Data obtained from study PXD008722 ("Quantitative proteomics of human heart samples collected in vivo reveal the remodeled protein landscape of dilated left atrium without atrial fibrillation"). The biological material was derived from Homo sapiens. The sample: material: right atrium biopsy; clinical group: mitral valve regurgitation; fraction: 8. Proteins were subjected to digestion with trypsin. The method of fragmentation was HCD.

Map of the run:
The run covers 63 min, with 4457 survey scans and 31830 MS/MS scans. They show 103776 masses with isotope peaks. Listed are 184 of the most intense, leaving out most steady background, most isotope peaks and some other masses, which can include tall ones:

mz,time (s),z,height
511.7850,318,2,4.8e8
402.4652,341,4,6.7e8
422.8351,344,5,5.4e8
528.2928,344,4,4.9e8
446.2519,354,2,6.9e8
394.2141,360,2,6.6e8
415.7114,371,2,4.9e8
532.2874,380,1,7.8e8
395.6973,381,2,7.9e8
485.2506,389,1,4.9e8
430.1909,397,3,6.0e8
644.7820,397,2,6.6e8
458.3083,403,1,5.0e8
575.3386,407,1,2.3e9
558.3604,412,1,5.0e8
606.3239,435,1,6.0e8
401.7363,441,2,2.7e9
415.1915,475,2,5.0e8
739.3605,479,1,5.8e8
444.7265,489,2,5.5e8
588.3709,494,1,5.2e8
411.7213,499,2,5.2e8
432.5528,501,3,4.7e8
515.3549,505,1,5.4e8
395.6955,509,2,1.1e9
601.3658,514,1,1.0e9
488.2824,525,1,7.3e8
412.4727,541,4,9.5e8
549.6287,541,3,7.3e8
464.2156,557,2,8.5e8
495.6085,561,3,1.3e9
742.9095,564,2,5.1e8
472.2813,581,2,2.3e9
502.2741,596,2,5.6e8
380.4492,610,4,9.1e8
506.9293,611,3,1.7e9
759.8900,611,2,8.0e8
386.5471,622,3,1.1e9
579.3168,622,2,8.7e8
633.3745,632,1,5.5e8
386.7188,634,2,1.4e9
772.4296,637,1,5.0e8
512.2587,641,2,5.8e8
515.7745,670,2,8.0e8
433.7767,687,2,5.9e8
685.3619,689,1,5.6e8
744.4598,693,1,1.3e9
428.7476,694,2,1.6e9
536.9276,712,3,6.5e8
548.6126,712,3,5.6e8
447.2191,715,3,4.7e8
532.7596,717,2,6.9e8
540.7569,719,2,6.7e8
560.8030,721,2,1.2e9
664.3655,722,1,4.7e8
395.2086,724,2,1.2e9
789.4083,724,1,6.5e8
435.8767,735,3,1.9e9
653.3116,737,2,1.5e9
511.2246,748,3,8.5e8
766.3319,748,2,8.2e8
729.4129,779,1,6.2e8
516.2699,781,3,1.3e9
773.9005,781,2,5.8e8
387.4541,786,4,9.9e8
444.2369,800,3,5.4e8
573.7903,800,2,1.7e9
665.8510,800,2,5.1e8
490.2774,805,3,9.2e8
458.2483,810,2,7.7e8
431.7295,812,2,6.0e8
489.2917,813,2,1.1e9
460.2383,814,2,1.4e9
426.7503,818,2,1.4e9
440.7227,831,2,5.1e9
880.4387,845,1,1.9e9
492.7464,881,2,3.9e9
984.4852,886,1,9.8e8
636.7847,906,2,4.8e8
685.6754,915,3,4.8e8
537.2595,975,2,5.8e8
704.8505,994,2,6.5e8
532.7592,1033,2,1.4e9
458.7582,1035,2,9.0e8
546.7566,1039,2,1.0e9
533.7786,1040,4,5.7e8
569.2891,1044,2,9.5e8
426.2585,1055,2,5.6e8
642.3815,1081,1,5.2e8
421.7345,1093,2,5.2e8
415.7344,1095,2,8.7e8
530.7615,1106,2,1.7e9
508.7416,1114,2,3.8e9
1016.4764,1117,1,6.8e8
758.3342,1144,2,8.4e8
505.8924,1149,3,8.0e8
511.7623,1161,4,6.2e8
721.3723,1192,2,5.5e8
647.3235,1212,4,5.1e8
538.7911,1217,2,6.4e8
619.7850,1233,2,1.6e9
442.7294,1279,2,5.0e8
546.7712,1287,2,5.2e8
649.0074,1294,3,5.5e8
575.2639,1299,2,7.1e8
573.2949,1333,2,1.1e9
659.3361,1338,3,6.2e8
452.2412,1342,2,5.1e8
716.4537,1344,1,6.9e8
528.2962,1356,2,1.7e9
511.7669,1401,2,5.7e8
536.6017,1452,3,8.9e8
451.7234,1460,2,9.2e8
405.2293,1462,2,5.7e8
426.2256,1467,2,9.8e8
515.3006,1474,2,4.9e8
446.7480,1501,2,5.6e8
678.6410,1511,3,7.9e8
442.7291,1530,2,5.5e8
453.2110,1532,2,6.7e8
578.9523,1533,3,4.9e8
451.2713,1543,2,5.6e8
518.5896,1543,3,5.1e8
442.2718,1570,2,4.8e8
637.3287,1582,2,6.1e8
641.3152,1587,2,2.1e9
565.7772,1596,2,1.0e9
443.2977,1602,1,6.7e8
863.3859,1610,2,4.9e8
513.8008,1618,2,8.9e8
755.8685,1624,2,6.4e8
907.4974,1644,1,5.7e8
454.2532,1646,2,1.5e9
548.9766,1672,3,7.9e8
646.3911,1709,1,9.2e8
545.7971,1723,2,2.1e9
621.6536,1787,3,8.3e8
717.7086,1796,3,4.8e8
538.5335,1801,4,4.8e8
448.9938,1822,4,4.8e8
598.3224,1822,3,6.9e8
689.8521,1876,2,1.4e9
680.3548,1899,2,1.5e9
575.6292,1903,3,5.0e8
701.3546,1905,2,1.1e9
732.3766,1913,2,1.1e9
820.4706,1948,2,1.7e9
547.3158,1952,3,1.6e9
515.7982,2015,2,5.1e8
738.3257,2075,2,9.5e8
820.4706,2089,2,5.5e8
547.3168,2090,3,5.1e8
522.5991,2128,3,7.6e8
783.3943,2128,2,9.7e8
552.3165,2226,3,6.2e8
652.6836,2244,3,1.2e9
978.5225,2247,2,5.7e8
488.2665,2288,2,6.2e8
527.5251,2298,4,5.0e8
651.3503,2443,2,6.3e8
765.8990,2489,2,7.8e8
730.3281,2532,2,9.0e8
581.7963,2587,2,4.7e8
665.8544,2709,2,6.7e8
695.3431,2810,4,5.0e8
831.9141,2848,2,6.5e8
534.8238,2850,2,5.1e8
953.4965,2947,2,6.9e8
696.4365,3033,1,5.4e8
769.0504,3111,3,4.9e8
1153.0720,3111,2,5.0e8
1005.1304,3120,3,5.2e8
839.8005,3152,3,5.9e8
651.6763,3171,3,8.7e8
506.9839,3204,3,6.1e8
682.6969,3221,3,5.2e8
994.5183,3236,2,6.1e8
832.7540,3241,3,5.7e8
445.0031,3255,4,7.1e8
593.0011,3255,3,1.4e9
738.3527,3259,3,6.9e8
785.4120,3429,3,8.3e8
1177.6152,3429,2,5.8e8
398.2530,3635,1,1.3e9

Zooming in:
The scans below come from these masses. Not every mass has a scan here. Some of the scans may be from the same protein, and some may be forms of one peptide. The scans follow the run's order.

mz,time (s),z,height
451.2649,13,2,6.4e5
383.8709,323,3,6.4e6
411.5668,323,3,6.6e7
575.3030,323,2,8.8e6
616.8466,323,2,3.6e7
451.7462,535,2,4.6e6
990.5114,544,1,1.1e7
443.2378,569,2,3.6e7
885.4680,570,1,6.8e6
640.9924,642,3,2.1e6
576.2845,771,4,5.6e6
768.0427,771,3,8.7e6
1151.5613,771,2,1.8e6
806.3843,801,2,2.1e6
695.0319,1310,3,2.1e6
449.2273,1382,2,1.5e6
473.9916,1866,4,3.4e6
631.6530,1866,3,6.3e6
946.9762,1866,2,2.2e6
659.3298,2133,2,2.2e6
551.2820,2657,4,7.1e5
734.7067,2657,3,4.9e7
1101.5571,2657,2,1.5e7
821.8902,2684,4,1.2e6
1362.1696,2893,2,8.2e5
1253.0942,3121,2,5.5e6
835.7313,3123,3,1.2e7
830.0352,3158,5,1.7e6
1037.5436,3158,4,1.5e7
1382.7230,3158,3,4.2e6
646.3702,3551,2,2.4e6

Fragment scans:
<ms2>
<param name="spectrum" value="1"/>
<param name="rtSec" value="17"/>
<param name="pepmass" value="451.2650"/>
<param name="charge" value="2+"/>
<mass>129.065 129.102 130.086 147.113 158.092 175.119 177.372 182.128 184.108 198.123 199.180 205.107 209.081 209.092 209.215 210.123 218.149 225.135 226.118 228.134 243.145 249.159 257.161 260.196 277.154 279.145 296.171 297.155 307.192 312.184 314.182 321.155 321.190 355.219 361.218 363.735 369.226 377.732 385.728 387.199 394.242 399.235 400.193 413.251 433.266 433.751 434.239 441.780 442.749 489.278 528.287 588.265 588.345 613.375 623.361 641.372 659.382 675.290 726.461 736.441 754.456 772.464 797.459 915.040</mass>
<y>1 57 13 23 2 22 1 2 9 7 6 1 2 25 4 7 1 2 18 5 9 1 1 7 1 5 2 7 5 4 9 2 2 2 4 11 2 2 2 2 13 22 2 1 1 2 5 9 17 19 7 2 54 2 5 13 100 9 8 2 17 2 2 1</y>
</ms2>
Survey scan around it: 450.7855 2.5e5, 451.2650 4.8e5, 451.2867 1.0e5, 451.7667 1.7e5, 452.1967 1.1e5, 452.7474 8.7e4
Sequences that fit:
1. NKAVQSVR | confident
From: Arpin (ARPIN, Q7Z6K5)
Annotation:
y1 +R: 175.119
y3 +SV: 361.218
y4 +Q: 489.278
y5 +V: 588.345
y6 +A: 659.382
y7^2+ +K: 394.242
b2 +NK: 243.145
b3 +A: 314.182
b4 +V: 413.251
y1-NH3: 158.092
y2-NH3: 257.161
y6-H2O: 641.372
y6-H2O^2+: 321.190
y7-NH3^2+: 385.728
b2-H2O: 225.135
b2-NH3: 226.118
b3-H2O: 296.171
b3-NH3: 297.155
b4-H2O^2+: 198.123
p-NH3^2+: 442.749
int. VQ: 228.134

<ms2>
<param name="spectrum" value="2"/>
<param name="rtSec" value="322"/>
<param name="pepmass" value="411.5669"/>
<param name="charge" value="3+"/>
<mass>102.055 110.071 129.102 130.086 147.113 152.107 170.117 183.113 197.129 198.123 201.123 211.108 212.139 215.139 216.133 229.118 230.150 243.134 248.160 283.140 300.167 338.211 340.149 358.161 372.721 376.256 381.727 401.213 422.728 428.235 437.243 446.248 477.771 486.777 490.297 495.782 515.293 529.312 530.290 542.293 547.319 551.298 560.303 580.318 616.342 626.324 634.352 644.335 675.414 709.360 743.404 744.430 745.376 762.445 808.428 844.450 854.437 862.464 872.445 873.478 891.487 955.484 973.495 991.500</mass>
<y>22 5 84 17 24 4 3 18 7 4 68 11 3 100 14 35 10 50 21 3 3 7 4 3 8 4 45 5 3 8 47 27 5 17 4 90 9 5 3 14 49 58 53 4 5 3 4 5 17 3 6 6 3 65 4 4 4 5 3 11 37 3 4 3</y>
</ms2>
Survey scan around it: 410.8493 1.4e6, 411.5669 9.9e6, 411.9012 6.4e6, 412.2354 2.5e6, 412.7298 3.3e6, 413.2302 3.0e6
Sequences that fit:
1. LEVESKGNKTK | confident
From: Myomesin-1 (MYOM1, P52179)
Annotation:
y1 +K: 147.113
y2 +T: 248.160
y3 +K: 376.256
y4 +N: 490.297
y5 +G: 547.319
y6 +K: 675.414
y6^2+: 338.211
y7 +S: 762.445
y7^2+: 381.727
y8 +E: 891.487
y8^2+: 446.248
y9^2+ +V: 495.782
y10^2+ +E: 560.303
b2 +LE: 243.134
y1-H2O: 129.102
y1-NH3: 130.086
y2-H2O: 230.150
y5-H2O: 529.312
y5-NH3: 530.290
y7-H2O: 744.430
y7-H2O^2+: 372.721
y8-H2O: 873.478
y8-H2O^2+: 437.243
y9-H2O^2+: 486.777
y10-H2O^2+: 551.298
a2: 215.139
int. SK-H2O: 198.123
int. EV-CO: 201.123
int. EV-H2O: 211.108
int. SK: 216.133
int. EV: 229.118
int. KGN: 300.167
int. EVE-H2O: 340.149
int. EVE: 358.161
int. GNKT: 401.213
imm. E: 102.055

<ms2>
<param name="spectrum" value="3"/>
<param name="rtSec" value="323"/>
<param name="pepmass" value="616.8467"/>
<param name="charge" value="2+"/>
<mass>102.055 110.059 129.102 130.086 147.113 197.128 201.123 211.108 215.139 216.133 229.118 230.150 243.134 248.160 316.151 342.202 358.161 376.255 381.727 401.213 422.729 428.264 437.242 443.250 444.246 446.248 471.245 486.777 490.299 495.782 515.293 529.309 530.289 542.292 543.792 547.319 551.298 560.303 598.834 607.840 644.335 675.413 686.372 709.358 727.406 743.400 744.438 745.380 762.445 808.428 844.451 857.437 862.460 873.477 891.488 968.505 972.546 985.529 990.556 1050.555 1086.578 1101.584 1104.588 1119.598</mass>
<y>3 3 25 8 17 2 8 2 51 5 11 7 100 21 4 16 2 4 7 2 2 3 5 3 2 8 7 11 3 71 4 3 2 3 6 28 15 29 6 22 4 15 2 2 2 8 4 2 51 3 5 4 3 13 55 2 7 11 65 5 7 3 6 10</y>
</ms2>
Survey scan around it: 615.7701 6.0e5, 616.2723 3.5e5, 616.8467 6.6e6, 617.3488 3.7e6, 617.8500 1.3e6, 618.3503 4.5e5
The same neutral mass as scan 2, at another charge and at about the same time. The peaks in common include that scan's y5, y6, y7, y7^2+, y8, y8^2+, y9^2+ and y10^2+.
Sequences that fit:
1. LEVESKGNKTK | confident
From: Myomesin-1 (MYOM1, P52179)
Annotation:
y1 +K: 147.113
y2 +T: 248.160
y3 +K: 376.255
y4 +N: 490.299
y5 +G: 547.319
y6 +K: 675.413
y7 +S: 762.445
y7^2+: 381.727
y8 +E: 891.488
y8^2+: 446.248
y9 +V: 990.556
y9^2+: 495.782
y10 +E: 1119.598
y10^2+: 560.303
b2 +LE: 243.134
b3 +V: 342.202
b4 +E: 471.245
b6 +SK: 686.372
b7 +G: 743.400
b8 +N: 857.437
b9 +K: 985.529
b10 +T: 1086.578
b10^2+: 543.792
y1-H2O: 129.102
y1-NH3: 130.086
y2-H2O: 230.150
y5-H2O: 529.309
y5-NH3: 530.289
y7-H2O: 744.438
y8-H2O: 873.477
y8-H2O^2+: 437.242
y9-H2O: 972.546
y9-H2O^2+: 486.777
y10-H2O: 1101.584
y10-H2O^2+: 551.298
b9-NH3: 968.505
a2: 215.139
a4: 443.250
p-H2O^2+: 607.840
int. EV-CO: 201.123
int. EV-H2O: 211.108
int. SK: 216.133
int. EV: 229.118
int. VES: 316.151
int. EVE: 358.161
int. GNKT: 401.213
int. KGNK: 428.264
int. VESK: 444.246
imm. E: 102.055

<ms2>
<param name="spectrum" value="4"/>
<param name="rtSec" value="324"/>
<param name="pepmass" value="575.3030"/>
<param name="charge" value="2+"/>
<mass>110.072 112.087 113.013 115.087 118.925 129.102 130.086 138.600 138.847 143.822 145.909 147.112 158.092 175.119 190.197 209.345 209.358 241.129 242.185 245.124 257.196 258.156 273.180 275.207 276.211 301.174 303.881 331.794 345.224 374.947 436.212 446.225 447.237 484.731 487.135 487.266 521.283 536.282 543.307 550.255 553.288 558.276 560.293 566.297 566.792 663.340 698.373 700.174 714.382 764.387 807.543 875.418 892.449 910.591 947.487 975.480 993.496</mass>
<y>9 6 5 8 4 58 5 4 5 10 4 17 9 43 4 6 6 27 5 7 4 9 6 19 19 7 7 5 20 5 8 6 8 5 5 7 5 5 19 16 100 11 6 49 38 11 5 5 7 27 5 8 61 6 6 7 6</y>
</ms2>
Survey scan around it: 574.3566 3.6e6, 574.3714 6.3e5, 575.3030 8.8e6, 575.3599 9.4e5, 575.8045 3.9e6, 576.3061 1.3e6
Sequences that fit:
1. TRQTLNSSSR | confident
From: Isoform 1 of Rho guanine nucleotide exchange factor 7 (ARHGEF7, Q14155-1) (or a close relative)
Annotation:
y1 +R: 175.119
y4 +SSS: 436.212
y5 +N: 550.255
y6 +L: 663.340
y7 +T: 764.387
y8 +Q: 892.449
b2 +TR: 258.156
b4 +QT: 487.266
b6 +LN: 714.382
b9 +SSS: 975.480
y1-NH3: 158.092
y2-NH3: 245.124
y8-NH3: 875.418
b2-NH3: 241.129
a9: 947.487
p-H2O^2+: 566.297
p-NH3^2+: 566.792
imm. R-NH3: 112.087

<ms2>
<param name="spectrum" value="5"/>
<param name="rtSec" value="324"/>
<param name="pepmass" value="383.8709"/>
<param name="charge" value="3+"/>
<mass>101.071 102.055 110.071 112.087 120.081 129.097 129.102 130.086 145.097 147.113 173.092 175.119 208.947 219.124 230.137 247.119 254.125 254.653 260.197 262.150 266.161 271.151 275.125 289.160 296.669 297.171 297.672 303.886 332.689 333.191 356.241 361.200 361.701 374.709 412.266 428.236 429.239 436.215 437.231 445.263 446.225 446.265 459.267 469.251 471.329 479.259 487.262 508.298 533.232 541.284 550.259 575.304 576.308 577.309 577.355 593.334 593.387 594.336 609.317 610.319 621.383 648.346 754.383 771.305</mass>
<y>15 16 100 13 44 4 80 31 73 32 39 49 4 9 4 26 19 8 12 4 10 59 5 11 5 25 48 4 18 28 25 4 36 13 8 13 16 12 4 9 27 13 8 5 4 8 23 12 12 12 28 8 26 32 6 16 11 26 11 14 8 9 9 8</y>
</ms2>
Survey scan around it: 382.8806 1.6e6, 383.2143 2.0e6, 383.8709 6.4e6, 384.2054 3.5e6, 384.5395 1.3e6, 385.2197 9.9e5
The same neutral mass as scan 4, at another charge and at about the same time. Recurring here: scan 4's b4, y1, y4 and y5.
Sequences that fit:
1. TRQTLNSSSR | probable
From: Isoform 1 of Rho guanine nucleotide exchange factor 7 (ARHGEF7, Q14155-1) (or a close relative)
Annotation:
y1 +R: 175.119
y2 +S: 262.150
y4 +SS: 436.215
y5 +N: 550.259
b4: 487.262
y5-NH3: 533.232
b4-H2O: 469.251
a4: 459.267
p^2+: 575.304
imm. Q: 101.071
imm. R-NH3: 112.087

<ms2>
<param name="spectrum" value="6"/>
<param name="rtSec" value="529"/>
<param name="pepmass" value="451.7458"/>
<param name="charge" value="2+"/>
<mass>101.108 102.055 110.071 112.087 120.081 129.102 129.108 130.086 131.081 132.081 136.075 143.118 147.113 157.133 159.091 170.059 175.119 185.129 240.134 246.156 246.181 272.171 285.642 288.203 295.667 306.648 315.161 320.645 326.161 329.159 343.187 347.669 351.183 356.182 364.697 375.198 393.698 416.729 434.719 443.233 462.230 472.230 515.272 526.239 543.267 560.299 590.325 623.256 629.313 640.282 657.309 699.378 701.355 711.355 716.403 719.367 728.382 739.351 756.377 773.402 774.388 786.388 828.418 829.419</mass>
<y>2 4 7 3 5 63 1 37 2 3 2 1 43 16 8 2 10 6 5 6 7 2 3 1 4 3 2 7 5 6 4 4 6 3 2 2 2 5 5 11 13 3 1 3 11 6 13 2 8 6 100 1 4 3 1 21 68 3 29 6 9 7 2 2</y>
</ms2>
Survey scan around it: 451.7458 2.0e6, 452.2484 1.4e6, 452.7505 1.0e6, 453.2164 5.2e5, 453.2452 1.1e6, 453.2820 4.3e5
Sequences that fit:
1. WREANVK | confident
From: Myomesin-1 (MYOM1, P52179)
Annotation:
y1 +K: 147.113
y2 +V: 246.181
y5 +EAN: 560.299
y6 +R: 716.403
b2 +WR: 343.187
b3 +E: 472.230
b4 +A: 543.267
b5 +N: 657.309
b5^2+: 329.159
b6 +V: 756.377
y1-H2O: 129.102
y1-NH3: 130.086
y6-NH3: 699.378
b2-NH3: 326.161
b4-NH3: 526.239
b5-NH3: 640.282
b5-NH3^2+: 320.645
b6-NH3: 739.351
a4: 515.272
a5: 629.313
a6: 728.382
p-NH3^2+: 443.233
imm. K: 101.108
imm. E: 102.055
imm. R-NH3: 112.087
imm. W: 159.091

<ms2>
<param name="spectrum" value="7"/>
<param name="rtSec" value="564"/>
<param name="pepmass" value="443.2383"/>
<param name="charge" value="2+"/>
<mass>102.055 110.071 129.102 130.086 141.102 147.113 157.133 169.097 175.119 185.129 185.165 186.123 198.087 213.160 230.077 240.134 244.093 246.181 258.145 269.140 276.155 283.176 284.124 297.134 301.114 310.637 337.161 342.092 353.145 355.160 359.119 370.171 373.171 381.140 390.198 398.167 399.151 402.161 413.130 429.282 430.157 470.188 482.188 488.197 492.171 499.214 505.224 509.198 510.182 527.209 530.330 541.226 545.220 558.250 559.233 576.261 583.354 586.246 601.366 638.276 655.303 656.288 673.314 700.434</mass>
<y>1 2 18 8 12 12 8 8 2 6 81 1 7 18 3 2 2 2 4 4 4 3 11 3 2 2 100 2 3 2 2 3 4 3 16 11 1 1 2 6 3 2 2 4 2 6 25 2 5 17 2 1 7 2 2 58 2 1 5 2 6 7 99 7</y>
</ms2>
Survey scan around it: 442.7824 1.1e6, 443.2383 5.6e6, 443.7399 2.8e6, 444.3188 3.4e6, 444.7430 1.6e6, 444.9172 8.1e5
Sequences that fit:
1. LVPADNEK | confident
From: Dihydrolipoyllysine-residue acetyltransferase component of pyruvate dehydrogenase complex, mitochondrial (DLAT, P10515)
Annotation:
y1 +K: 147.113
y2 +E: 276.155
y3 +N: 390.198
y4 +D: 505.224
y5 +A: 576.261
y6 +P: 673.314
y6^2+: 337.161
b2 +LV: 213.160
y1-H2O: 129.102
y1-NH3: 130.086
y2-H2O: 258.145
y3-NH3: 373.171
y4-NH3: 488.197
y5-H2O: 558.250
y5-NH3: 559.233
y6-H2O: 655.303
y6-NH3: 656.288
a2: 185.165
int. PA-CO: 141.102
int. PA: 169.097
int. DN: 230.077
int. NE: 244.093
int. PAD: 284.124
int. ADN: 301.114
int. DNE: 359.119
int. PADN: 398.167
int. ADNE: 430.157
int. PADNE: 527.209
imm. E: 102.055

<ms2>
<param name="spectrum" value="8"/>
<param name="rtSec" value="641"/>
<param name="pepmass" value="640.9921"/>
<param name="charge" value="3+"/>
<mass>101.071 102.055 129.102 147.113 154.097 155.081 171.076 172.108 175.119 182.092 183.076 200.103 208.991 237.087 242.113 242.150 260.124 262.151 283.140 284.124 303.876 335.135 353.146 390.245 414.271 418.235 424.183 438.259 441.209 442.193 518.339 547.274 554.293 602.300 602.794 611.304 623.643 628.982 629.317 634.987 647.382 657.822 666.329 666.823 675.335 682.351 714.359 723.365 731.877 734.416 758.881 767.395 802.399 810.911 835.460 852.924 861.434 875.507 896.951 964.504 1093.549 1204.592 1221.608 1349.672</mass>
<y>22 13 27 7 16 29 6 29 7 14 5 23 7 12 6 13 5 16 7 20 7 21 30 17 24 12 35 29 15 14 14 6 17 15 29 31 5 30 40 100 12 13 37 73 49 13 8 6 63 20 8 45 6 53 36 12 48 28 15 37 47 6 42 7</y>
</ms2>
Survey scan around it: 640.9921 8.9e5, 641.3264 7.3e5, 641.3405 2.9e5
Sequences that fit:
1. QATSALQQEETSEKKSR | confident
From: Myomesin-1 (MYOM1, P52179)
Annotation:
y1 +R: 175.119
y2 +S: 262.151
y3 +K: 390.245
y4 +K: 518.339
y5 +E: 647.382
y6 +S: 734.416
y7 +T: 835.460
y7^2+: 418.235
y8 +E: 964.504
y9 +E: 1093.549
y9^2+: 547.274
y10 +Q: 1221.608
y10^2+: 611.304
y11 +Q: 1349.672
y11^2+: 675.335
y12^2+ +L: 731.877
y13^2+ +A: 767.395
y14^2+ +S: 810.911
y15^2+ +T: 861.434
y16^2+ +A: 896.951
b2 +QA: 200.103
y10-H2O^2+: 602.300
y10-NH3^2+: 602.794
y11-H2O^2+: 666.329
y11-NH3^2+: 666.823
y12-NH3^2+: 723.365
y13-NH3^2+: 758.881
y14-NH3^2+: 802.399
y15-NH3^2+: 852.924
b2-H2O: 182.092
b2-NH3: 183.076
b3-H2O: 283.140
b3-NH3: 284.124
b5-H2O: 441.209
b5-NH3: 442.193
b6-H2O: 554.293
b7-H2O: 682.351
a1: 101.071
a2: 172.108
p-H2O^3+: 634.987
int. ATS-H2O: 242.113
int. LQ: 242.150
int. ATS: 260.124
imm. E: 102.055

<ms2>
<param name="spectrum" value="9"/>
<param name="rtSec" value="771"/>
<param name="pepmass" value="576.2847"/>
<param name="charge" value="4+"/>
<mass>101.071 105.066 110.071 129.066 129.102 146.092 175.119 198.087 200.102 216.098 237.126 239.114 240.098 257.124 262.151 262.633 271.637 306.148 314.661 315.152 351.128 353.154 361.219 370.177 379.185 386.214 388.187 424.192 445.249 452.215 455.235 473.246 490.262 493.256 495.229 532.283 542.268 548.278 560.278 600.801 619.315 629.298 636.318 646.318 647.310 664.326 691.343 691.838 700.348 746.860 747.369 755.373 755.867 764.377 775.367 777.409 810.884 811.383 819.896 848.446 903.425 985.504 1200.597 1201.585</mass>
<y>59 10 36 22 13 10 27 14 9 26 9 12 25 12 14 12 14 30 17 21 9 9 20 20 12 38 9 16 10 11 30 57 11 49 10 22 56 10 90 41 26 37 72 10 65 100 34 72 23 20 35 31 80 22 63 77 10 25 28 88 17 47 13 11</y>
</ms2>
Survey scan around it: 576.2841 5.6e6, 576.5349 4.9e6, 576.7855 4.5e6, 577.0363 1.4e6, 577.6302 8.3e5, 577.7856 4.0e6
Sequences that fit:
1. RASASSSQQQASQHALSSEVSR | confident
From: Myomesin-1 (MYOM1, P52179)
Annotation:
y1 +R: 175.119
y2 +S: 262.151
y3 +V: 361.219
y4 +E: 490.262
y6 +SS: 664.326
y7 +L: 777.409
y8 +A: 848.446
y9 +H: 985.504
y9^2+: 493.256
y11 +SQ: 1200.597
y11^2+: 600.801
y12^2+ +A: 636.318
y13^2+ +Q: 700.348
y14^2+ +Q: 764.377
b4: 386.214
b5 +S: 473.246
b5^2+: 237.126
b6 +S: 560.278
b7 +S: 647.310
b8 +Q: 775.367
b8^2+: 388.187
b9 +Q: 903.425
b9^2+: 452.215
b16^2+: 819.896
y6-H2O: 646.318
y10-H2O^2+: 548.278
y13-H2O^2+: 691.343
y13-NH3^2+: 691.838
y14-H2O^2+: 755.373
y14-NH3^2+: 755.867
b5-H2O: 455.235
b6-H2O: 542.268
b6-H2O^2+: 271.637
b7-H2O: 629.298
b7-H2O^2+: 315.152
b8-H2O^2+: 379.185
b16-NH3^2+: 811.383
a5: 445.249
a6: 532.283
a7: 619.315
a8: 747.369
int. SQ-H2O: 198.087
int. QA: 200.102
int. SQ: 216.098
int. QQ: 257.124
int. SQH: 353.154
int. ASQH: 424.192
imm. Q: 101.071
imm. H: 110.071

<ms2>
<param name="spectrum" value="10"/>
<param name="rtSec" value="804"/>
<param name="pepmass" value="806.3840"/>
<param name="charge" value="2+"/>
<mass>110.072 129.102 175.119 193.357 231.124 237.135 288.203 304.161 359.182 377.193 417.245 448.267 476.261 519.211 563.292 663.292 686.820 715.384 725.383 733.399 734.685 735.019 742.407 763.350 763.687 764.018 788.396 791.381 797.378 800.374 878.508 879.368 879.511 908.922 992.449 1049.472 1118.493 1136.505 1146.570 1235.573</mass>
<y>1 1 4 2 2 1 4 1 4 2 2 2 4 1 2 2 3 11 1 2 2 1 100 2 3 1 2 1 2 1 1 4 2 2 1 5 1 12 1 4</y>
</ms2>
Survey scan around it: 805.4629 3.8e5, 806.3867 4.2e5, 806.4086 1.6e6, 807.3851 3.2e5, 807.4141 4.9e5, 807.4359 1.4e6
Sequences that fit:
1. [-17.0265]-QKHVSGITDTEEER | confident
From: Myomesin-1 (MYOM1, P52179)
Annotation:
y1 +R: 175.119
y2 +E: 304.161
y5 +TEE: 663.292
y7 +TD: 879.368
y8 +I: 992.449
y9 +G: 1049.472
y10 +S: 1136.505
y11 +V: 1235.573
y12^2+ +H: 686.820
b3 +[-17.0265]-QKH: 377.193
b4 +V: 476.261
b5 +S: 563.292
b7 +GI: 733.399
y10-H2O: 1118.493
b3-H2O: 359.182
b7-H2O: 715.384
a4: 448.267
p-H2O^2+: 797.378
imm. H: 110.072

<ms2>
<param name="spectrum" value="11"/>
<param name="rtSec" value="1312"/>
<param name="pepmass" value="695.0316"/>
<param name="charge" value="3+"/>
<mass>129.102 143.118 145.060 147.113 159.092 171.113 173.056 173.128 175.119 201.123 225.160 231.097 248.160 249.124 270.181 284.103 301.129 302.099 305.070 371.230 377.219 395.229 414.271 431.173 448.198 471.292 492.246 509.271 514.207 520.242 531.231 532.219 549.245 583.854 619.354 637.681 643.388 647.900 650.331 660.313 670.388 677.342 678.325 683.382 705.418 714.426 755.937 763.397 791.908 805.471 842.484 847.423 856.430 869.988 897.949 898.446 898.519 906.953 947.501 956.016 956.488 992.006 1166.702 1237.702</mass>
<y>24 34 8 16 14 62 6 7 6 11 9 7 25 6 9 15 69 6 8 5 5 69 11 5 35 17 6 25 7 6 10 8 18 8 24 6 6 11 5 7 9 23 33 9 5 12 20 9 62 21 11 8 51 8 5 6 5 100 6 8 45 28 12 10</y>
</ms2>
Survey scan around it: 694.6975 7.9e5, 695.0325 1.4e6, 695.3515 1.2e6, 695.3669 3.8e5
Sequences that fit:
1. DGN[+0.9840]GEVTDKPVKQAQVQIR | probable
From: Desmoglein-2 (DSG2, Q14126)
Annotation:
y1 +R: 175.119
y5: 643.388
y6 +A: 714.426
y7 +Q: 842.484
y10 +PVK: 1166.702
y10^2+: 583.854
y11^2+ +K: 647.900
y12^2+ +D: 705.418
y13^2+ +T: 755.937
y14^2+ +V: 805.471
y15^2+ +E: 869.988
y17^2+ +N[+0.9840]G: 956.016
y17^3+: 637.681
b2 +DG: 173.056
b17^2+: 898.446
y17-NH3^2+: 947.501
a2: 145.060
Probable co-eluting peptide: VAVTEGC[+57.0215]QPSRVQAQGPGLK [z=3] - y1 147.113, b2 171.113, b3 270.181, b4 371.230, y4 414.271, y5 471.292, y7 670.388, y12 1237.702

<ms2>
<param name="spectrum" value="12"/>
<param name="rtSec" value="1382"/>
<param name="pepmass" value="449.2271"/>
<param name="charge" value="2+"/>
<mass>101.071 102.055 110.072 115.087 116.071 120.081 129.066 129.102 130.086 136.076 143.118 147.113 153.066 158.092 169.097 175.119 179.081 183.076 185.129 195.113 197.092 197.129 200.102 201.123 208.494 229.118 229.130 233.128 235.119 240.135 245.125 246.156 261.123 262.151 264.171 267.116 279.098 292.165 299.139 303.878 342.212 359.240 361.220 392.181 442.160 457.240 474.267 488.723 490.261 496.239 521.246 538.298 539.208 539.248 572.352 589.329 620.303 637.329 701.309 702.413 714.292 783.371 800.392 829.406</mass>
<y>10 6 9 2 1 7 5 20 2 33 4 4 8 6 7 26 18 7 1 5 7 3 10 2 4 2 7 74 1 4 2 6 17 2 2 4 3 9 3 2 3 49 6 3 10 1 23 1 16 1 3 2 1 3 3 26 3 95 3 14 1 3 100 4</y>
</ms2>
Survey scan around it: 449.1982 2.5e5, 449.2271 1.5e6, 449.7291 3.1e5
Sequences that fit:
1. PYYDIAR | confident
From: Rho GTPase-activating protein 1 (ARHGAP1, Q07960)
Annotation:
y1 +R: 175.119
y2 +A: 246.156
y3 +I: 359.240
y4 +D: 474.267
y5 +Y: 637.329
y6 +Y: 800.392
b2 +PY: 261.123
b4 +YD: 539.208
y1-NH3: 158.092
y2-NH3: 229.130
y3-NH3: 342.212
y4-NH3: 457.240
y5-NH3: 620.303
y6-NH3: 783.371
a2: 233.128
int. IA: 185.129
int. DI-CO: 201.123
int. DI: 229.118
int. YD: 279.098
int. YDI: 392.181
int. YYD: 442.160
imm. Y: 136.076

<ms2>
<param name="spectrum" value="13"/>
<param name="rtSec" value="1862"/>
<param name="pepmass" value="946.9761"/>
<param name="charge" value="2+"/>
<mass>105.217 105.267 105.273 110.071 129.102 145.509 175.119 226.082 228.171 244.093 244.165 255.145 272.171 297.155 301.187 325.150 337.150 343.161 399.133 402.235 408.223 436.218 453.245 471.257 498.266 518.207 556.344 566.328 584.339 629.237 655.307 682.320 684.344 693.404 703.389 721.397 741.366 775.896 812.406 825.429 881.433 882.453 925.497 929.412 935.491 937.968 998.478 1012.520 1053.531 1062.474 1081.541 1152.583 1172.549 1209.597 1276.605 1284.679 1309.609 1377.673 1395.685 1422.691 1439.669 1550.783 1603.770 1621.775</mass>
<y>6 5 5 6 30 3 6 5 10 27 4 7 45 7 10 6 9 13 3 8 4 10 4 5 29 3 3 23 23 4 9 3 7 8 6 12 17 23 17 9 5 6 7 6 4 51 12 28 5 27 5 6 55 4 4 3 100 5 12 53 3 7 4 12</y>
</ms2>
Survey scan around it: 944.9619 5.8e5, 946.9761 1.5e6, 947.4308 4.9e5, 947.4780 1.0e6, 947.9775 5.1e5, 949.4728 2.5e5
Sequences that fit:
1. ENVKLHC[+57.0215]SIAGWPEPR | confident
From: Myomesin-1 (MYOM1, P52179)
Annotation:
y1 +R: 175.119
y2 +P: 272.171
y4 +PE: 498.266
y5 +W: 684.344
y6 +G: 741.366
y7 +A: 812.406
y9 +SI: 1012.520
y10 +C[+57.0215]: 1172.549
y11 +H: 1309.609
y11^2+: 655.307
y12 +L: 1422.691
y13 +K: 1550.783
y13^2+: 775.896
y14^2+ +V: 825.429
y15^2+ +N: 882.453
b2 +EN: 244.093
b3 +V: 343.161
b4 +K: 471.257
b5 +L: 584.339
b6 +H: 721.397
b7 +C[+57.0215]: 881.433
b9 +SI: 1081.541
b10 +A: 1152.583
b11 +G: 1209.597
b12 +W: 1395.685
b14 +PE: 1621.775
y2-NH3: 255.145
b2-H2O: 226.082
b3-H2O: 325.150
b4-H2O: 453.245
b5-H2O: 566.328
b6-H2O: 703.389
b12-H2O: 1377.673
b14-H2O: 1603.770
a5: 556.344
a6: 693.404
p-H2O^2+: 937.968
int. VK: 228.171
imm. H: 110.071

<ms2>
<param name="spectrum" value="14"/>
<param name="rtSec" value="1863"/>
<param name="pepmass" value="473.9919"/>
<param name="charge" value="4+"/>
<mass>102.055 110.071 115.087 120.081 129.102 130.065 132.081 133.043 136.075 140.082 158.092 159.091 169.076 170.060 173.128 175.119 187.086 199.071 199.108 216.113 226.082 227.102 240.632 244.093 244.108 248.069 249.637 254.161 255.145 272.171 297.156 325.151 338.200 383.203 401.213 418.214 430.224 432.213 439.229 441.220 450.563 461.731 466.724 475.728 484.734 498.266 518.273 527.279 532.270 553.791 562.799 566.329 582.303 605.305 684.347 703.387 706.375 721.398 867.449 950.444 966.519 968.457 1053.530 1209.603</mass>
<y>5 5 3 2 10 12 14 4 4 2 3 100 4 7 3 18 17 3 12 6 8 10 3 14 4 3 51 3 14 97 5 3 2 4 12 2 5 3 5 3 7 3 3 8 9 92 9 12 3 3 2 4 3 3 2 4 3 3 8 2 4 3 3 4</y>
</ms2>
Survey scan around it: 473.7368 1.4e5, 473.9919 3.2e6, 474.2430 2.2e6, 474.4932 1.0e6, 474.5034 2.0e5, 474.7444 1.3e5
The same neutral mass as scan 13, in a different charge state and at about the same time. Shared peaks include scan 13's b2, b6, b11, y1, y2, y4 and y5.
Sequences that fit:
1. ENVKLHC[+57.0215]SIAGWPEPR | confident
From: Myomesin-1 (MYOM1, P52179)
Annotation:
y1 +R: 175.119
y2 +P: 272.171
y3 +E: 401.213
y4 +P: 498.266
y4^2+: 249.637
y5 +W: 684.347
b2 +EN: 244.093
b6: 721.398
b7^2+ +C[+57.0215]: 441.220
b8 +S: 968.457
b8^2+: 484.734
b11 +IAG: 1209.603
b11^2+: 605.305
y1-NH3: 158.092
y2-H2O: 254.161
y2-NH3: 255.145
y3-H2O: 383.203
y4-H2O^2+: 240.632
b2-H2O: 226.082
b3-H2O: 325.151
b5-H2O: 566.329
b6-H2O: 703.387
b7-H2O^2+: 432.213
b8-H2O: 950.444
b8-H2O^2+: 475.728
b9-H2O^2+: 532.270
a1: 102.055
int. PE-CO: 199.108
int. GW-CO: 216.113
int. PE: 227.102
int. GW: 244.108
int. C[+57.0215]S: 248.069
imm. H: 110.071
imm. C(cam): 133.043
imm. W: 159.091

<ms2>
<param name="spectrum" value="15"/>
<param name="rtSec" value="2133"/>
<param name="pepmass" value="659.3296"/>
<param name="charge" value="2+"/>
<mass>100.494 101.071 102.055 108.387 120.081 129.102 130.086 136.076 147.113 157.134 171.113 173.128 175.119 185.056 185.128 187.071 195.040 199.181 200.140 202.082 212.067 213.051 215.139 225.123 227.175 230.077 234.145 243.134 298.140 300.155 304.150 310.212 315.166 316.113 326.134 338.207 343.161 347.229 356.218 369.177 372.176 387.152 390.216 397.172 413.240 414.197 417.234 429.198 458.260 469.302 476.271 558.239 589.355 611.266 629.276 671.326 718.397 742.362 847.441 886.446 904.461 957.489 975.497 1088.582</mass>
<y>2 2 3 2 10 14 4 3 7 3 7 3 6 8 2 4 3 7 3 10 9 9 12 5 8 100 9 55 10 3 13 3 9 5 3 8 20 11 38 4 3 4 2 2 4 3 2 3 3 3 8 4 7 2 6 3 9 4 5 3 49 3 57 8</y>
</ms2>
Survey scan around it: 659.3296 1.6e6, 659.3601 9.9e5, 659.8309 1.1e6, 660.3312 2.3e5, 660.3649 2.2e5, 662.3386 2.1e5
Sequences that fit:
1. DNIAGEELELSK | confident
From: Protein cordon-bleu (COBL, O75128)
Annotation:
y1 +K: 147.113
y2 +S: 234.145
y3 +L: 347.229
y4 +E: 476.271
y5 +L: 589.355
y6 +E: 718.397
y7 +E: 847.441
y8 +G: 904.461
y9 +A: 975.497
y10 +I: 1088.582
b2 +DN: 230.077
b3 +I: 343.161
b4 +A: 414.197
y1-H2O: 129.102
y1-NH3: 130.086
y4-H2O: 458.260
y8-H2O: 886.446
y9-H2O: 957.489
b2-H2O: 212.067
b2-NH3: 213.051
b3-NH3: 326.134
b4-NH3: 397.172
a2: 202.082
a3: 315.166
int. IA-CO: 157.134
int. IA: 185.128
int. GE: 187.071
int. EL-CO: 215.139
int. EL-H2O: 225.123
int. EL: 243.134
int. GEE: 316.113
int. LEL-H2O: 338.207
int. LEL: 356.218
int. EEL: 372.176
int. AGEE: 387.152
int. GEEL: 429.198
imm. E: 102.055

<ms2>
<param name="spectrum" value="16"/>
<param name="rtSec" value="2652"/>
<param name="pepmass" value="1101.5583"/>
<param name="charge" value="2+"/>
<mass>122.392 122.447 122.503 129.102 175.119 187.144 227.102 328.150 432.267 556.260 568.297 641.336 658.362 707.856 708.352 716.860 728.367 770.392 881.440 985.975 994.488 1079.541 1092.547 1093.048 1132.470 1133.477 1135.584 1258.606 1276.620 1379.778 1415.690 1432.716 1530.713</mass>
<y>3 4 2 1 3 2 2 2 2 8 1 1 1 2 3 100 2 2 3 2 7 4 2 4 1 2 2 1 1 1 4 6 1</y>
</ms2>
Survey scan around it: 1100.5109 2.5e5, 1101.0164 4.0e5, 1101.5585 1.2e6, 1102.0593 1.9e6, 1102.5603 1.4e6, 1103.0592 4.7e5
Sequences that fit:
1. TLPETLDPAEYNISPETRR | probable
From: NADH dehydrogenase [ubiquinone] 1 beta subcomplex subunit 4 (NDUFB4, O95168)
Annotation:
y1 +R: 175.119
y3 +TR: 432.267
y5 +PE: 658.362
y9: 1135.584
y9^2+: 568.297
y12 +PAE: 1432.716
y12^2+: 716.860
y15^2+ +TLD: 881.440
y17^2+ +PE: 994.488
b7: 770.392
y5-NH3: 641.336
y6-NH3: 728.367
y12-NH3: 1415.690
y12-H2O^2+: 707.856
y12-NH3^2+: 708.352
y13-NH3: 1530.713
y17-NH3^2+: 985.975
a2: 187.144
p-H2O^2+: 1092.547
p-NH3^2+: 1093.048
int. PE: 227.102
int. PET: 328.150
int. PETLD: 556.260

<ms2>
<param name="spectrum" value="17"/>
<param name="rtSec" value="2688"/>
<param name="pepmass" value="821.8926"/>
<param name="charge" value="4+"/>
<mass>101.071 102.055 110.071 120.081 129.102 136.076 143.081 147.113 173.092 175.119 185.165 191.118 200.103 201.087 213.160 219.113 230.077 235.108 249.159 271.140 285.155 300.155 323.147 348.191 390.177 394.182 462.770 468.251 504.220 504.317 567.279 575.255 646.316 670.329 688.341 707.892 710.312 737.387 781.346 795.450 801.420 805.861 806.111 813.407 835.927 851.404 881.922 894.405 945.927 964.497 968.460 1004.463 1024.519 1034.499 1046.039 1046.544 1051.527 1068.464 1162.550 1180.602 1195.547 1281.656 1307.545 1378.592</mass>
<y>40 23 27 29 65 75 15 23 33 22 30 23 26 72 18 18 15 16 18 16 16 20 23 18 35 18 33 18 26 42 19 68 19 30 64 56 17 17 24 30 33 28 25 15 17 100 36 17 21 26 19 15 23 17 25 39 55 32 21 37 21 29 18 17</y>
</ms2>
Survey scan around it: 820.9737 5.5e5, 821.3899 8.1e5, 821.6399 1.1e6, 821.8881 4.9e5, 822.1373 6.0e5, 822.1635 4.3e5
Sequences that fit:
1. AEVNGLAAQGKYEGSGEDGGAAAQSLYIANHAY isolated at M+2 | probable
From: Fructose-bisphosphate aldolase C (ALDOC, P09972)
Annotation:
y3 +HAY: 390.177
y4 +N: 504.220
y5 +A: 575.255
y6 +I: 688.341
y7 +Y: 851.404
y8 +L: 964.497
y9 +S: 1051.527
b2 +AE: 201.087
b3 +V: 300.155
b20^2+: 945.927
b32^3+: 1034.499
y2-H2O: 235.108
y10-NH3: 1162.550
b6-NH3: 567.279
a2: 173.092
int. GAA: 200.103
int. DGG: 230.077
int. VNG: 271.140
int. NGL: 285.155
int. ANH: 323.147
int. YIA: 348.191
int. ANHA: 394.182
imm. Q: 101.071
imm. E: 102.055
imm. H: 110.071
imm. Y: 136.076

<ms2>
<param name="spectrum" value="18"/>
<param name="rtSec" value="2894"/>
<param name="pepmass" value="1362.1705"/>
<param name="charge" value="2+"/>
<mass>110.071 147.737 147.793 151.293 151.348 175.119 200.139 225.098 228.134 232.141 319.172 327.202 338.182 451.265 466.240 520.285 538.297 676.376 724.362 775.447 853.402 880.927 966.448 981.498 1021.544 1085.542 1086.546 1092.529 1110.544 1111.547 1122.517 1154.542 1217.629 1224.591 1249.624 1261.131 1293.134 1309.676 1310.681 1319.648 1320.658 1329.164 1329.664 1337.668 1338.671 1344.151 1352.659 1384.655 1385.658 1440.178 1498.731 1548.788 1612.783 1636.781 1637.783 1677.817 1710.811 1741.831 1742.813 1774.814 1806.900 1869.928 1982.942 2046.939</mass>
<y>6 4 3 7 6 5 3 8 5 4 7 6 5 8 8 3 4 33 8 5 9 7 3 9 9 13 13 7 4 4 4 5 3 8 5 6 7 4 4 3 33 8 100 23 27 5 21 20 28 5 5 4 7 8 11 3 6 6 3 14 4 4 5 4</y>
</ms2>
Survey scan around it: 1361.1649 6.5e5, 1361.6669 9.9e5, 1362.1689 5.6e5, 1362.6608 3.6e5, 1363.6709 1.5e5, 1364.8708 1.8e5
Sequences that fit:
1. HSLLSGEEKENLPSDYM[+15.9949]VPIFSGR isolated at M+2 | confident
From: Myomesin-1 (MYOM1, P52179)
Annotation:
y1 +R: 175.119
y2 +G: 232.141
y3 +S: 319.172
y4 +F: 466.240
y6 +PI: 676.376
y7 +V: 775.447
y9 +YM[+15.9949]: 1085.542
y12 +PSD: 1384.655
b2 +HS: 225.098
b3 +L: 338.182
b4 +L: 451.265
b5 +S: 538.297
b7 +GE: 724.362
b8 +E: 853.402
b9 +K: 981.498
b10 +E: 1110.544
b11 +N: 1224.591
b12 +L: 1337.668
b15 +PSD: 1636.781
y9-CH4SO: 1021.544
y12-CH4SO: 1320.658
b5-H2O: 520.285
b12-H2O: 1319.648
a12: 1309.676
p-CH4SO^2+: 1329.164
p-NH3^2+: 1352.659
int. NL-CO: 200.139
int. NL: 228.134
imm. H: 110.071
y9 iso1: 1086.546
b10 iso1: 1111.547
a12 iso1: 1310.681
p-CH4SO^2+ iso1: 1329.664
b12 iso1: 1338.671
y12 iso1: 1385.658
b15 iso1: 1637.783

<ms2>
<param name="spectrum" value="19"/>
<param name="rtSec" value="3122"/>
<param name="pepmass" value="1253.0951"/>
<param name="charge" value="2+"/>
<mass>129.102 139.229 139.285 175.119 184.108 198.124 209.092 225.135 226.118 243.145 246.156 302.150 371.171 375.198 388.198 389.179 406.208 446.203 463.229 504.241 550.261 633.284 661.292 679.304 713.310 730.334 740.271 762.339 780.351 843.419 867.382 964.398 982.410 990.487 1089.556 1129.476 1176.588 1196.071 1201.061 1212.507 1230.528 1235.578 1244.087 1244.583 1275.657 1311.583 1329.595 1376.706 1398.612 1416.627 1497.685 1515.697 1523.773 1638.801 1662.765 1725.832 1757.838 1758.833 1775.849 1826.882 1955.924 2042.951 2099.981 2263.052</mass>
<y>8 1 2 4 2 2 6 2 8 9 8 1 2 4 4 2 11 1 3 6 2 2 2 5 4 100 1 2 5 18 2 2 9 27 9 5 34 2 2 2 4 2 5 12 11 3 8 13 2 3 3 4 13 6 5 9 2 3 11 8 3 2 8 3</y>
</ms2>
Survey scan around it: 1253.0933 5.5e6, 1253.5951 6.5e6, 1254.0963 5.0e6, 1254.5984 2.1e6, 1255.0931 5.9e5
Sequences that fit:
1. NKYGSETSDFTVSVFIPEEEAR | confident
From: Myomesin-1 (MYOM1, P52179)
Annotation:
y1 +R: 175.119
y2 +A: 246.156
y3 +E: 375.198
y4 +E: 504.241
y5 +E: 633.284
y6 +P: 730.334
y7 +I: 843.419
y8 +F: 990.487
y9 +V: 1089.556
y10 +S: 1176.588
y11 +V: 1275.657
y12 +T: 1376.706
y13 +F: 1523.773
y14 +D: 1638.801
y15 +S: 1725.832
y16 +T: 1826.882
y17 +E: 1955.924
y18 +S: 2042.951
y19 +G: 2099.981
y20 +Y: 2263.052
y21^2+ +K: 1196.071
b2 +NK: 243.145
b3 +Y: 406.208
b4 +G: 463.229
b5 +S: 550.261
b6 +E: 679.304
b7 +T: 780.351
b8 +S: 867.382
b9 +D: 982.410
b10 +F: 1129.476
b11 +T: 1230.528
b12 +V: 1329.595
b13 +S: 1416.627
b14 +V: 1515.697
b15 +F: 1662.765
b16 +I: 1775.849
y6-NH3: 713.310
b2-H2O: 225.135
b2-NH3: 226.118
b3-H2O: 388.198
b3-NH3: 389.179
b4-NH3: 446.203
b6-H2O: 661.292
b7-H2O: 762.339
b9-H2O: 964.398
b11-H2O: 1212.507
b12-H2O: 1311.583
b13-H2O: 1398.612
b14-H2O: 1497.685
b16-H2O: 1757.838
b16-NH3: 1758.833
p-H2O^2+: 1244.087
p-NH3^2+: 1244.583

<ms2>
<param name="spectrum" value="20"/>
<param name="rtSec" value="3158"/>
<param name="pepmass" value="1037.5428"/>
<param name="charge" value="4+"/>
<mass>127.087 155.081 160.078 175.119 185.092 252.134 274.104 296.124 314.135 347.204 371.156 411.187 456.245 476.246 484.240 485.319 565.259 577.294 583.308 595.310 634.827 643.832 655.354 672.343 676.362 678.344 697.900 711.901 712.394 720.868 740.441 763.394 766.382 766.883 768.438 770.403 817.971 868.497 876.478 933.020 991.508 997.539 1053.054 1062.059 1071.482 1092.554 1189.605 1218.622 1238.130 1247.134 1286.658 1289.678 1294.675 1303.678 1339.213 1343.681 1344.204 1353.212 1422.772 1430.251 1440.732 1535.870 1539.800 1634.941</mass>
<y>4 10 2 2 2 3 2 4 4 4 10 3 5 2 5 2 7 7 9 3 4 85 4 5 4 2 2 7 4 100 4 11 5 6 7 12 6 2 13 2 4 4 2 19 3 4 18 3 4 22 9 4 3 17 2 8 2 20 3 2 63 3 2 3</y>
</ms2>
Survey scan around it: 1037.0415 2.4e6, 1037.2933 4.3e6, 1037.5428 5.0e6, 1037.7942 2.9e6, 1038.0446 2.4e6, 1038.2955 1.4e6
Sequences that fit:
1. LKSRPSAPWTGQIIVTEEEPSEGIVPGPPTDLSVTEATR isolated at M+2 | confident
From: Myomesin-1 (MYOM1, P52179)
Annotation:
y1 +R: 175.119
y3 +AT: 347.204
y4 +E: 476.246
y5 +T: 577.294
y6 +V: 676.362
y7 +S: 763.394
y8 +L: 876.478
y9 +D: 991.508
y10 +T: 1092.554
y11 +P: 1189.605
y11^2+: 595.310
y12 +P: 1286.658
y12^2+: 643.832
y13 +G: 1343.681
y13^2+: 672.343
y14 +P: 1440.732
y14^2+: 720.868
y15 +V: 1539.800
y15^2+: 770.403
b4: 485.319
b7 +PSA: 740.441
b12^2+: 655.354
b13 +I: 1422.772
b13^2+: 711.901
b14 +I: 1535.870
b14^2+: 768.438
b15 +V: 1634.941
b15^2+: 817.971
b16^2+ +T: 868.497
b17^2+ +E: 933.020
b18^2+ +E: 997.539
b19^2+ +E: 1062.059
b22^2+ +PSE: 1218.622
b23^2+ +G: 1247.134
b24^2+ +I: 1303.678
b25^2+ +V: 1353.212
b27^2+ +PG: 1430.251
y12-H2O^2+: 634.827
b19-H2O^2+: 1053.054
b23-H2O^2+: 1238.130
b24-H2O^2+: 1294.675
b25-H2O^2+: 1344.204
int. PG-CO: 127.087
int. PG: 155.081
int. PS: 185.092
int. PGP: 252.134
int. SEG: 274.104
int. EPS-H2O: 296.124
int. EPS: 314.135
int. PSEG: 371.156
int. PPTD: 411.187
int. PSEGI: 484.240
int. PGPPTD: 565.259
int. PSEGIV: 583.308

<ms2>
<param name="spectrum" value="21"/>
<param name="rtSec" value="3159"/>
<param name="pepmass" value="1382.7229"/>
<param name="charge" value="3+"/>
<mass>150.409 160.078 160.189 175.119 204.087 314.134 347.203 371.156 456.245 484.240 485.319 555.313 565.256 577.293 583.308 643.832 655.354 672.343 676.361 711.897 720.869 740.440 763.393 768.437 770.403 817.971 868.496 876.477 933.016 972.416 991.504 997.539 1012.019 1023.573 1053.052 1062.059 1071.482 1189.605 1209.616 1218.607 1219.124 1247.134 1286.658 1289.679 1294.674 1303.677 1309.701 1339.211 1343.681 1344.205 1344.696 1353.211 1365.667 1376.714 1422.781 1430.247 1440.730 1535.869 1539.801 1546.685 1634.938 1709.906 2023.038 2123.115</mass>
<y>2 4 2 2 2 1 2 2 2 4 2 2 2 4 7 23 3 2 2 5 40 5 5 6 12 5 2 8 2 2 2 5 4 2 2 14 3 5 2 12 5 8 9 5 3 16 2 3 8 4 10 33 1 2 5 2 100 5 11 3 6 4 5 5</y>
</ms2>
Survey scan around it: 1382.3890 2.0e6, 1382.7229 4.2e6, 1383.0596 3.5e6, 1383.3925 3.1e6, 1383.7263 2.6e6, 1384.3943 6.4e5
Sequences that fit:
1. LKSRPSAPWTGQIIVTEEEPSEGIVPGPPTDLSVTEATR isolated at M+1 | confident
From: Myomesin-1 (MYOM1, P52179)
Annotation:
y1 +R: 175.119
y3 +AT: 347.203
y5 +TE: 577.293
y6 +V: 676.361
y7 +S: 763.393
y8 +L: 876.477
y9 +D: 991.504
y11 +PT: 1189.605
y12 +P: 1286.658
y12^2+: 643.832
y13 +G: 1343.681
y13^2+: 672.343
y14 +P: 1440.730
y14^2+: 720.869
y15 +V: 1539.801
y15^2+: 770.403
y17 +GI: 1709.906
y20 +PSE: 2023.038
y20^2+: 1012.019
b4: 485.319
b7 +PSA: 740.440
b9 +PW: 1023.573
b12 +TGQ: 1309.701
b12^2+: 655.354
b13 +I: 1422.781
b13^2+: 711.897
b14 +I: 1535.869
b14^2+: 768.437
b15 +V: 1634.938
b15^2+: 817.971
b16^2+ +T: 868.496
b17^2+ +E: 933.016
b18^2+ +E: 997.539
b19 +E: 2123.115
b19^2+: 1062.059
b23^2+: 1247.134
b24^2+ +I: 1303.677
b25^2+ +V: 1353.211
b27^2+ +PG: 1430.247
b19-H2O^2+: 1053.052
b22-H2O^2+: 1209.616
b24-H2O^2+: 1294.674
b25-H2O^2+: 1344.205
b25-NH3^2+: 1344.696
p-NH3^3+: 1376.714
int. EPS: 314.134
int. PSEG: 371.156
int. PSEGI: 484.240
int. PSEGIV: 583.308

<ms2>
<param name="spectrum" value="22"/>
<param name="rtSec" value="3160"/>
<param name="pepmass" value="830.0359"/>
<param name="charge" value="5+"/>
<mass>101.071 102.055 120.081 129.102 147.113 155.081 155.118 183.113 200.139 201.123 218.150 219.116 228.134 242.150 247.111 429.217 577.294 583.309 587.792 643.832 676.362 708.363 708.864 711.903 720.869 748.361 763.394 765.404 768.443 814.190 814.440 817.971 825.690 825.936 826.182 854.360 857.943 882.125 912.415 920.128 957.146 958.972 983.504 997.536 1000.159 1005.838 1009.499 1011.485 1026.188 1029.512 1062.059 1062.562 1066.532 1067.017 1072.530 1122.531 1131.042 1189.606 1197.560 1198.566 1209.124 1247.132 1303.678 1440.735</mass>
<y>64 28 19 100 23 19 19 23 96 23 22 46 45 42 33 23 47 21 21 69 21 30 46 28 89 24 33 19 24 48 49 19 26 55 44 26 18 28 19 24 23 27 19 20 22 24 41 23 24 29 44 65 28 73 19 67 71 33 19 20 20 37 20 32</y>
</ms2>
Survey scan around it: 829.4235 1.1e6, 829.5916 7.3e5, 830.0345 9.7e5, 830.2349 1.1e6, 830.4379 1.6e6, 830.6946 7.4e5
Sequences that fit:
1. LKSRPSAPWTGQIIVTEEEPSEGIVPGPPTDLSVTEATR isolated at M+1 | probable
From: Myomesin-1 (MYOM1, P52179)
Annotation:
y5: 577.294
y6 +V: 676.362
y7 +S: 763.394
y11: 1189.606
y12^2+ +P: 643.832
y14 +PG: 1440.735
y14^2+: 720.869
b14^2+: 768.443
b15^2+ +V: 817.971
b18^2+ +TEE: 997.536
b19^2+ +E: 1062.059
b23^2+: 1247.132
b24^2+ +I: 1303.678
int. PSEGIV: 583.309
imm. Q: 101.071
imm. E: 102.055
b19^2+ iso1: 1062.562

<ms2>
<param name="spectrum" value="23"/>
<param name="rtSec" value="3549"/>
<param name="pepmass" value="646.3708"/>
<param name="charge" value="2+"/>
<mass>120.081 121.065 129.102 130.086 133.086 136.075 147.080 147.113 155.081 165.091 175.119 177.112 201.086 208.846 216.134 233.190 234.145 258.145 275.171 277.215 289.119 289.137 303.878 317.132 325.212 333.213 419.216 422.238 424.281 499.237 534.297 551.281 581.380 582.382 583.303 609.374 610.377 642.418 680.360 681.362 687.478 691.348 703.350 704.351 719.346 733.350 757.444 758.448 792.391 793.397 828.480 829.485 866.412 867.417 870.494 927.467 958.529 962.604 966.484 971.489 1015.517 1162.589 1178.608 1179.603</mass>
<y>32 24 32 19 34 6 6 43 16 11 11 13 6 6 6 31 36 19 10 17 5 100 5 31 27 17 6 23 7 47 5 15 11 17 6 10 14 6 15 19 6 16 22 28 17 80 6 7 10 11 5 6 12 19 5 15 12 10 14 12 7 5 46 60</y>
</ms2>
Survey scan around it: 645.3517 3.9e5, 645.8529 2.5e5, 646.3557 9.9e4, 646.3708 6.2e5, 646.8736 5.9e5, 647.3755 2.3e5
Sequences that fit: none found

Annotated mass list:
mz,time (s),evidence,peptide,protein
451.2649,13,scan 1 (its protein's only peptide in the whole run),NKAVQSVR,ARPIN (rests on one peptide)
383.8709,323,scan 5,TRQTLNSSSR,ARHGEF7 (or a close relative)
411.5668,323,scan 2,LEVESKGNKTK,MYOM1
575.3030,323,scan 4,TRQTLNSSSR,ARHGEF7 (or a close relative)
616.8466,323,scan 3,LEVESKGNKTK,MYOM1
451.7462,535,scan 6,WREANVK,MYOM1
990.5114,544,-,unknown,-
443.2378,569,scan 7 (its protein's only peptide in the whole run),LVPADNEK,DLAT (rests on one peptide)
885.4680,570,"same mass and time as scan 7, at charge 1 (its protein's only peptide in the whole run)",LVPADNEK,DLAT (rests on one peptide)
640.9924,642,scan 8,QATSALQQEETSEKKSR,MYOM1
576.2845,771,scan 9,RASASSSQQQASQHALSSEVSR,MYOM1
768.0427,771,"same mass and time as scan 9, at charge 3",RASASSSQQQASQHALSSEVSR,MYOM1
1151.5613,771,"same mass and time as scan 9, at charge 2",RASASSSQQQASQHALSSEVSR,MYOM1
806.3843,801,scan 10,[-17.0265]-QKHVSGITDTEEER,MYOM1
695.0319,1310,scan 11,DGN[+0.9840]GEVTDKPVKQAQVQIR,DSG2
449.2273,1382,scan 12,PYYDIAR,ARHGAP1
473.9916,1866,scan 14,ENVKLHC[+57.0215]SIAGWPEPR,MYOM1
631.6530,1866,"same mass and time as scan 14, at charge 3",ENVKLHC[+57.0215]SIAGWPEPR,MYOM1
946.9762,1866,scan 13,ENVKLHC[+57.0215]SIAGWPEPR,MYOM1
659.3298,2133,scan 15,DNIAGEELELSK,COBL
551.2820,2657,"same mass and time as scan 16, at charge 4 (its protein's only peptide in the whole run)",TLPETLDPAEYNISPETRR,NDUFB4 (rests on one peptide)
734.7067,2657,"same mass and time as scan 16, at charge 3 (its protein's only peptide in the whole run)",TLPETLDPAEYNISPETRR,NDUFB4 (rests on one peptide)
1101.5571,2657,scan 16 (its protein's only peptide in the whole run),TLPETLDPAEYNISPETRR,NDUFB4 (rests on one peptide)
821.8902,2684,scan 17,AEVNGLAAQGKYEGSGEDGGAAAQSLYIANHAY isolated at M+2,ALDOC
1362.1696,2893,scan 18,HSLLSGEEKENLPSDYM[+15.9949]VPIFSGR isolated at M+2,MYOM1
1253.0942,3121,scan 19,NKYGSETSDFTVSVFIPEEEAR,MYOM1
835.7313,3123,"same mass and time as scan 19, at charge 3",NKYGSETSDFTVSVFIPEEEAR,MYOM1
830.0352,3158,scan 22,LKSRPSAPWTGQIIVTEEEPSEGIVPGPPTDLSVTEATR isolated at M+1,MYOM1
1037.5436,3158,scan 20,LKSRPSAPWTGQIIVTEEEPSEGIVPGPPTDLSVTEATR isolated at M+2,MYOM1
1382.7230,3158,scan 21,LKSRPSAPWTGQIIVTEEEPSEGIVPGPPTDLSVTEATR isolated at M+1,MYOM1
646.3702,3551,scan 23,unknown,-

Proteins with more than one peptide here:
- Scans 2, 3, 6, 8, 9, 10, 13, 14, 18, 19, 20, 21 and 22: 9 peptides of Myomesin-1 (MYOM1, P52179). These scans cover residues 63-84, 121-158, 225-241, 292-307, 613-651, 983-989, 1184-1194 and 1650-1671 of its 1685 residues.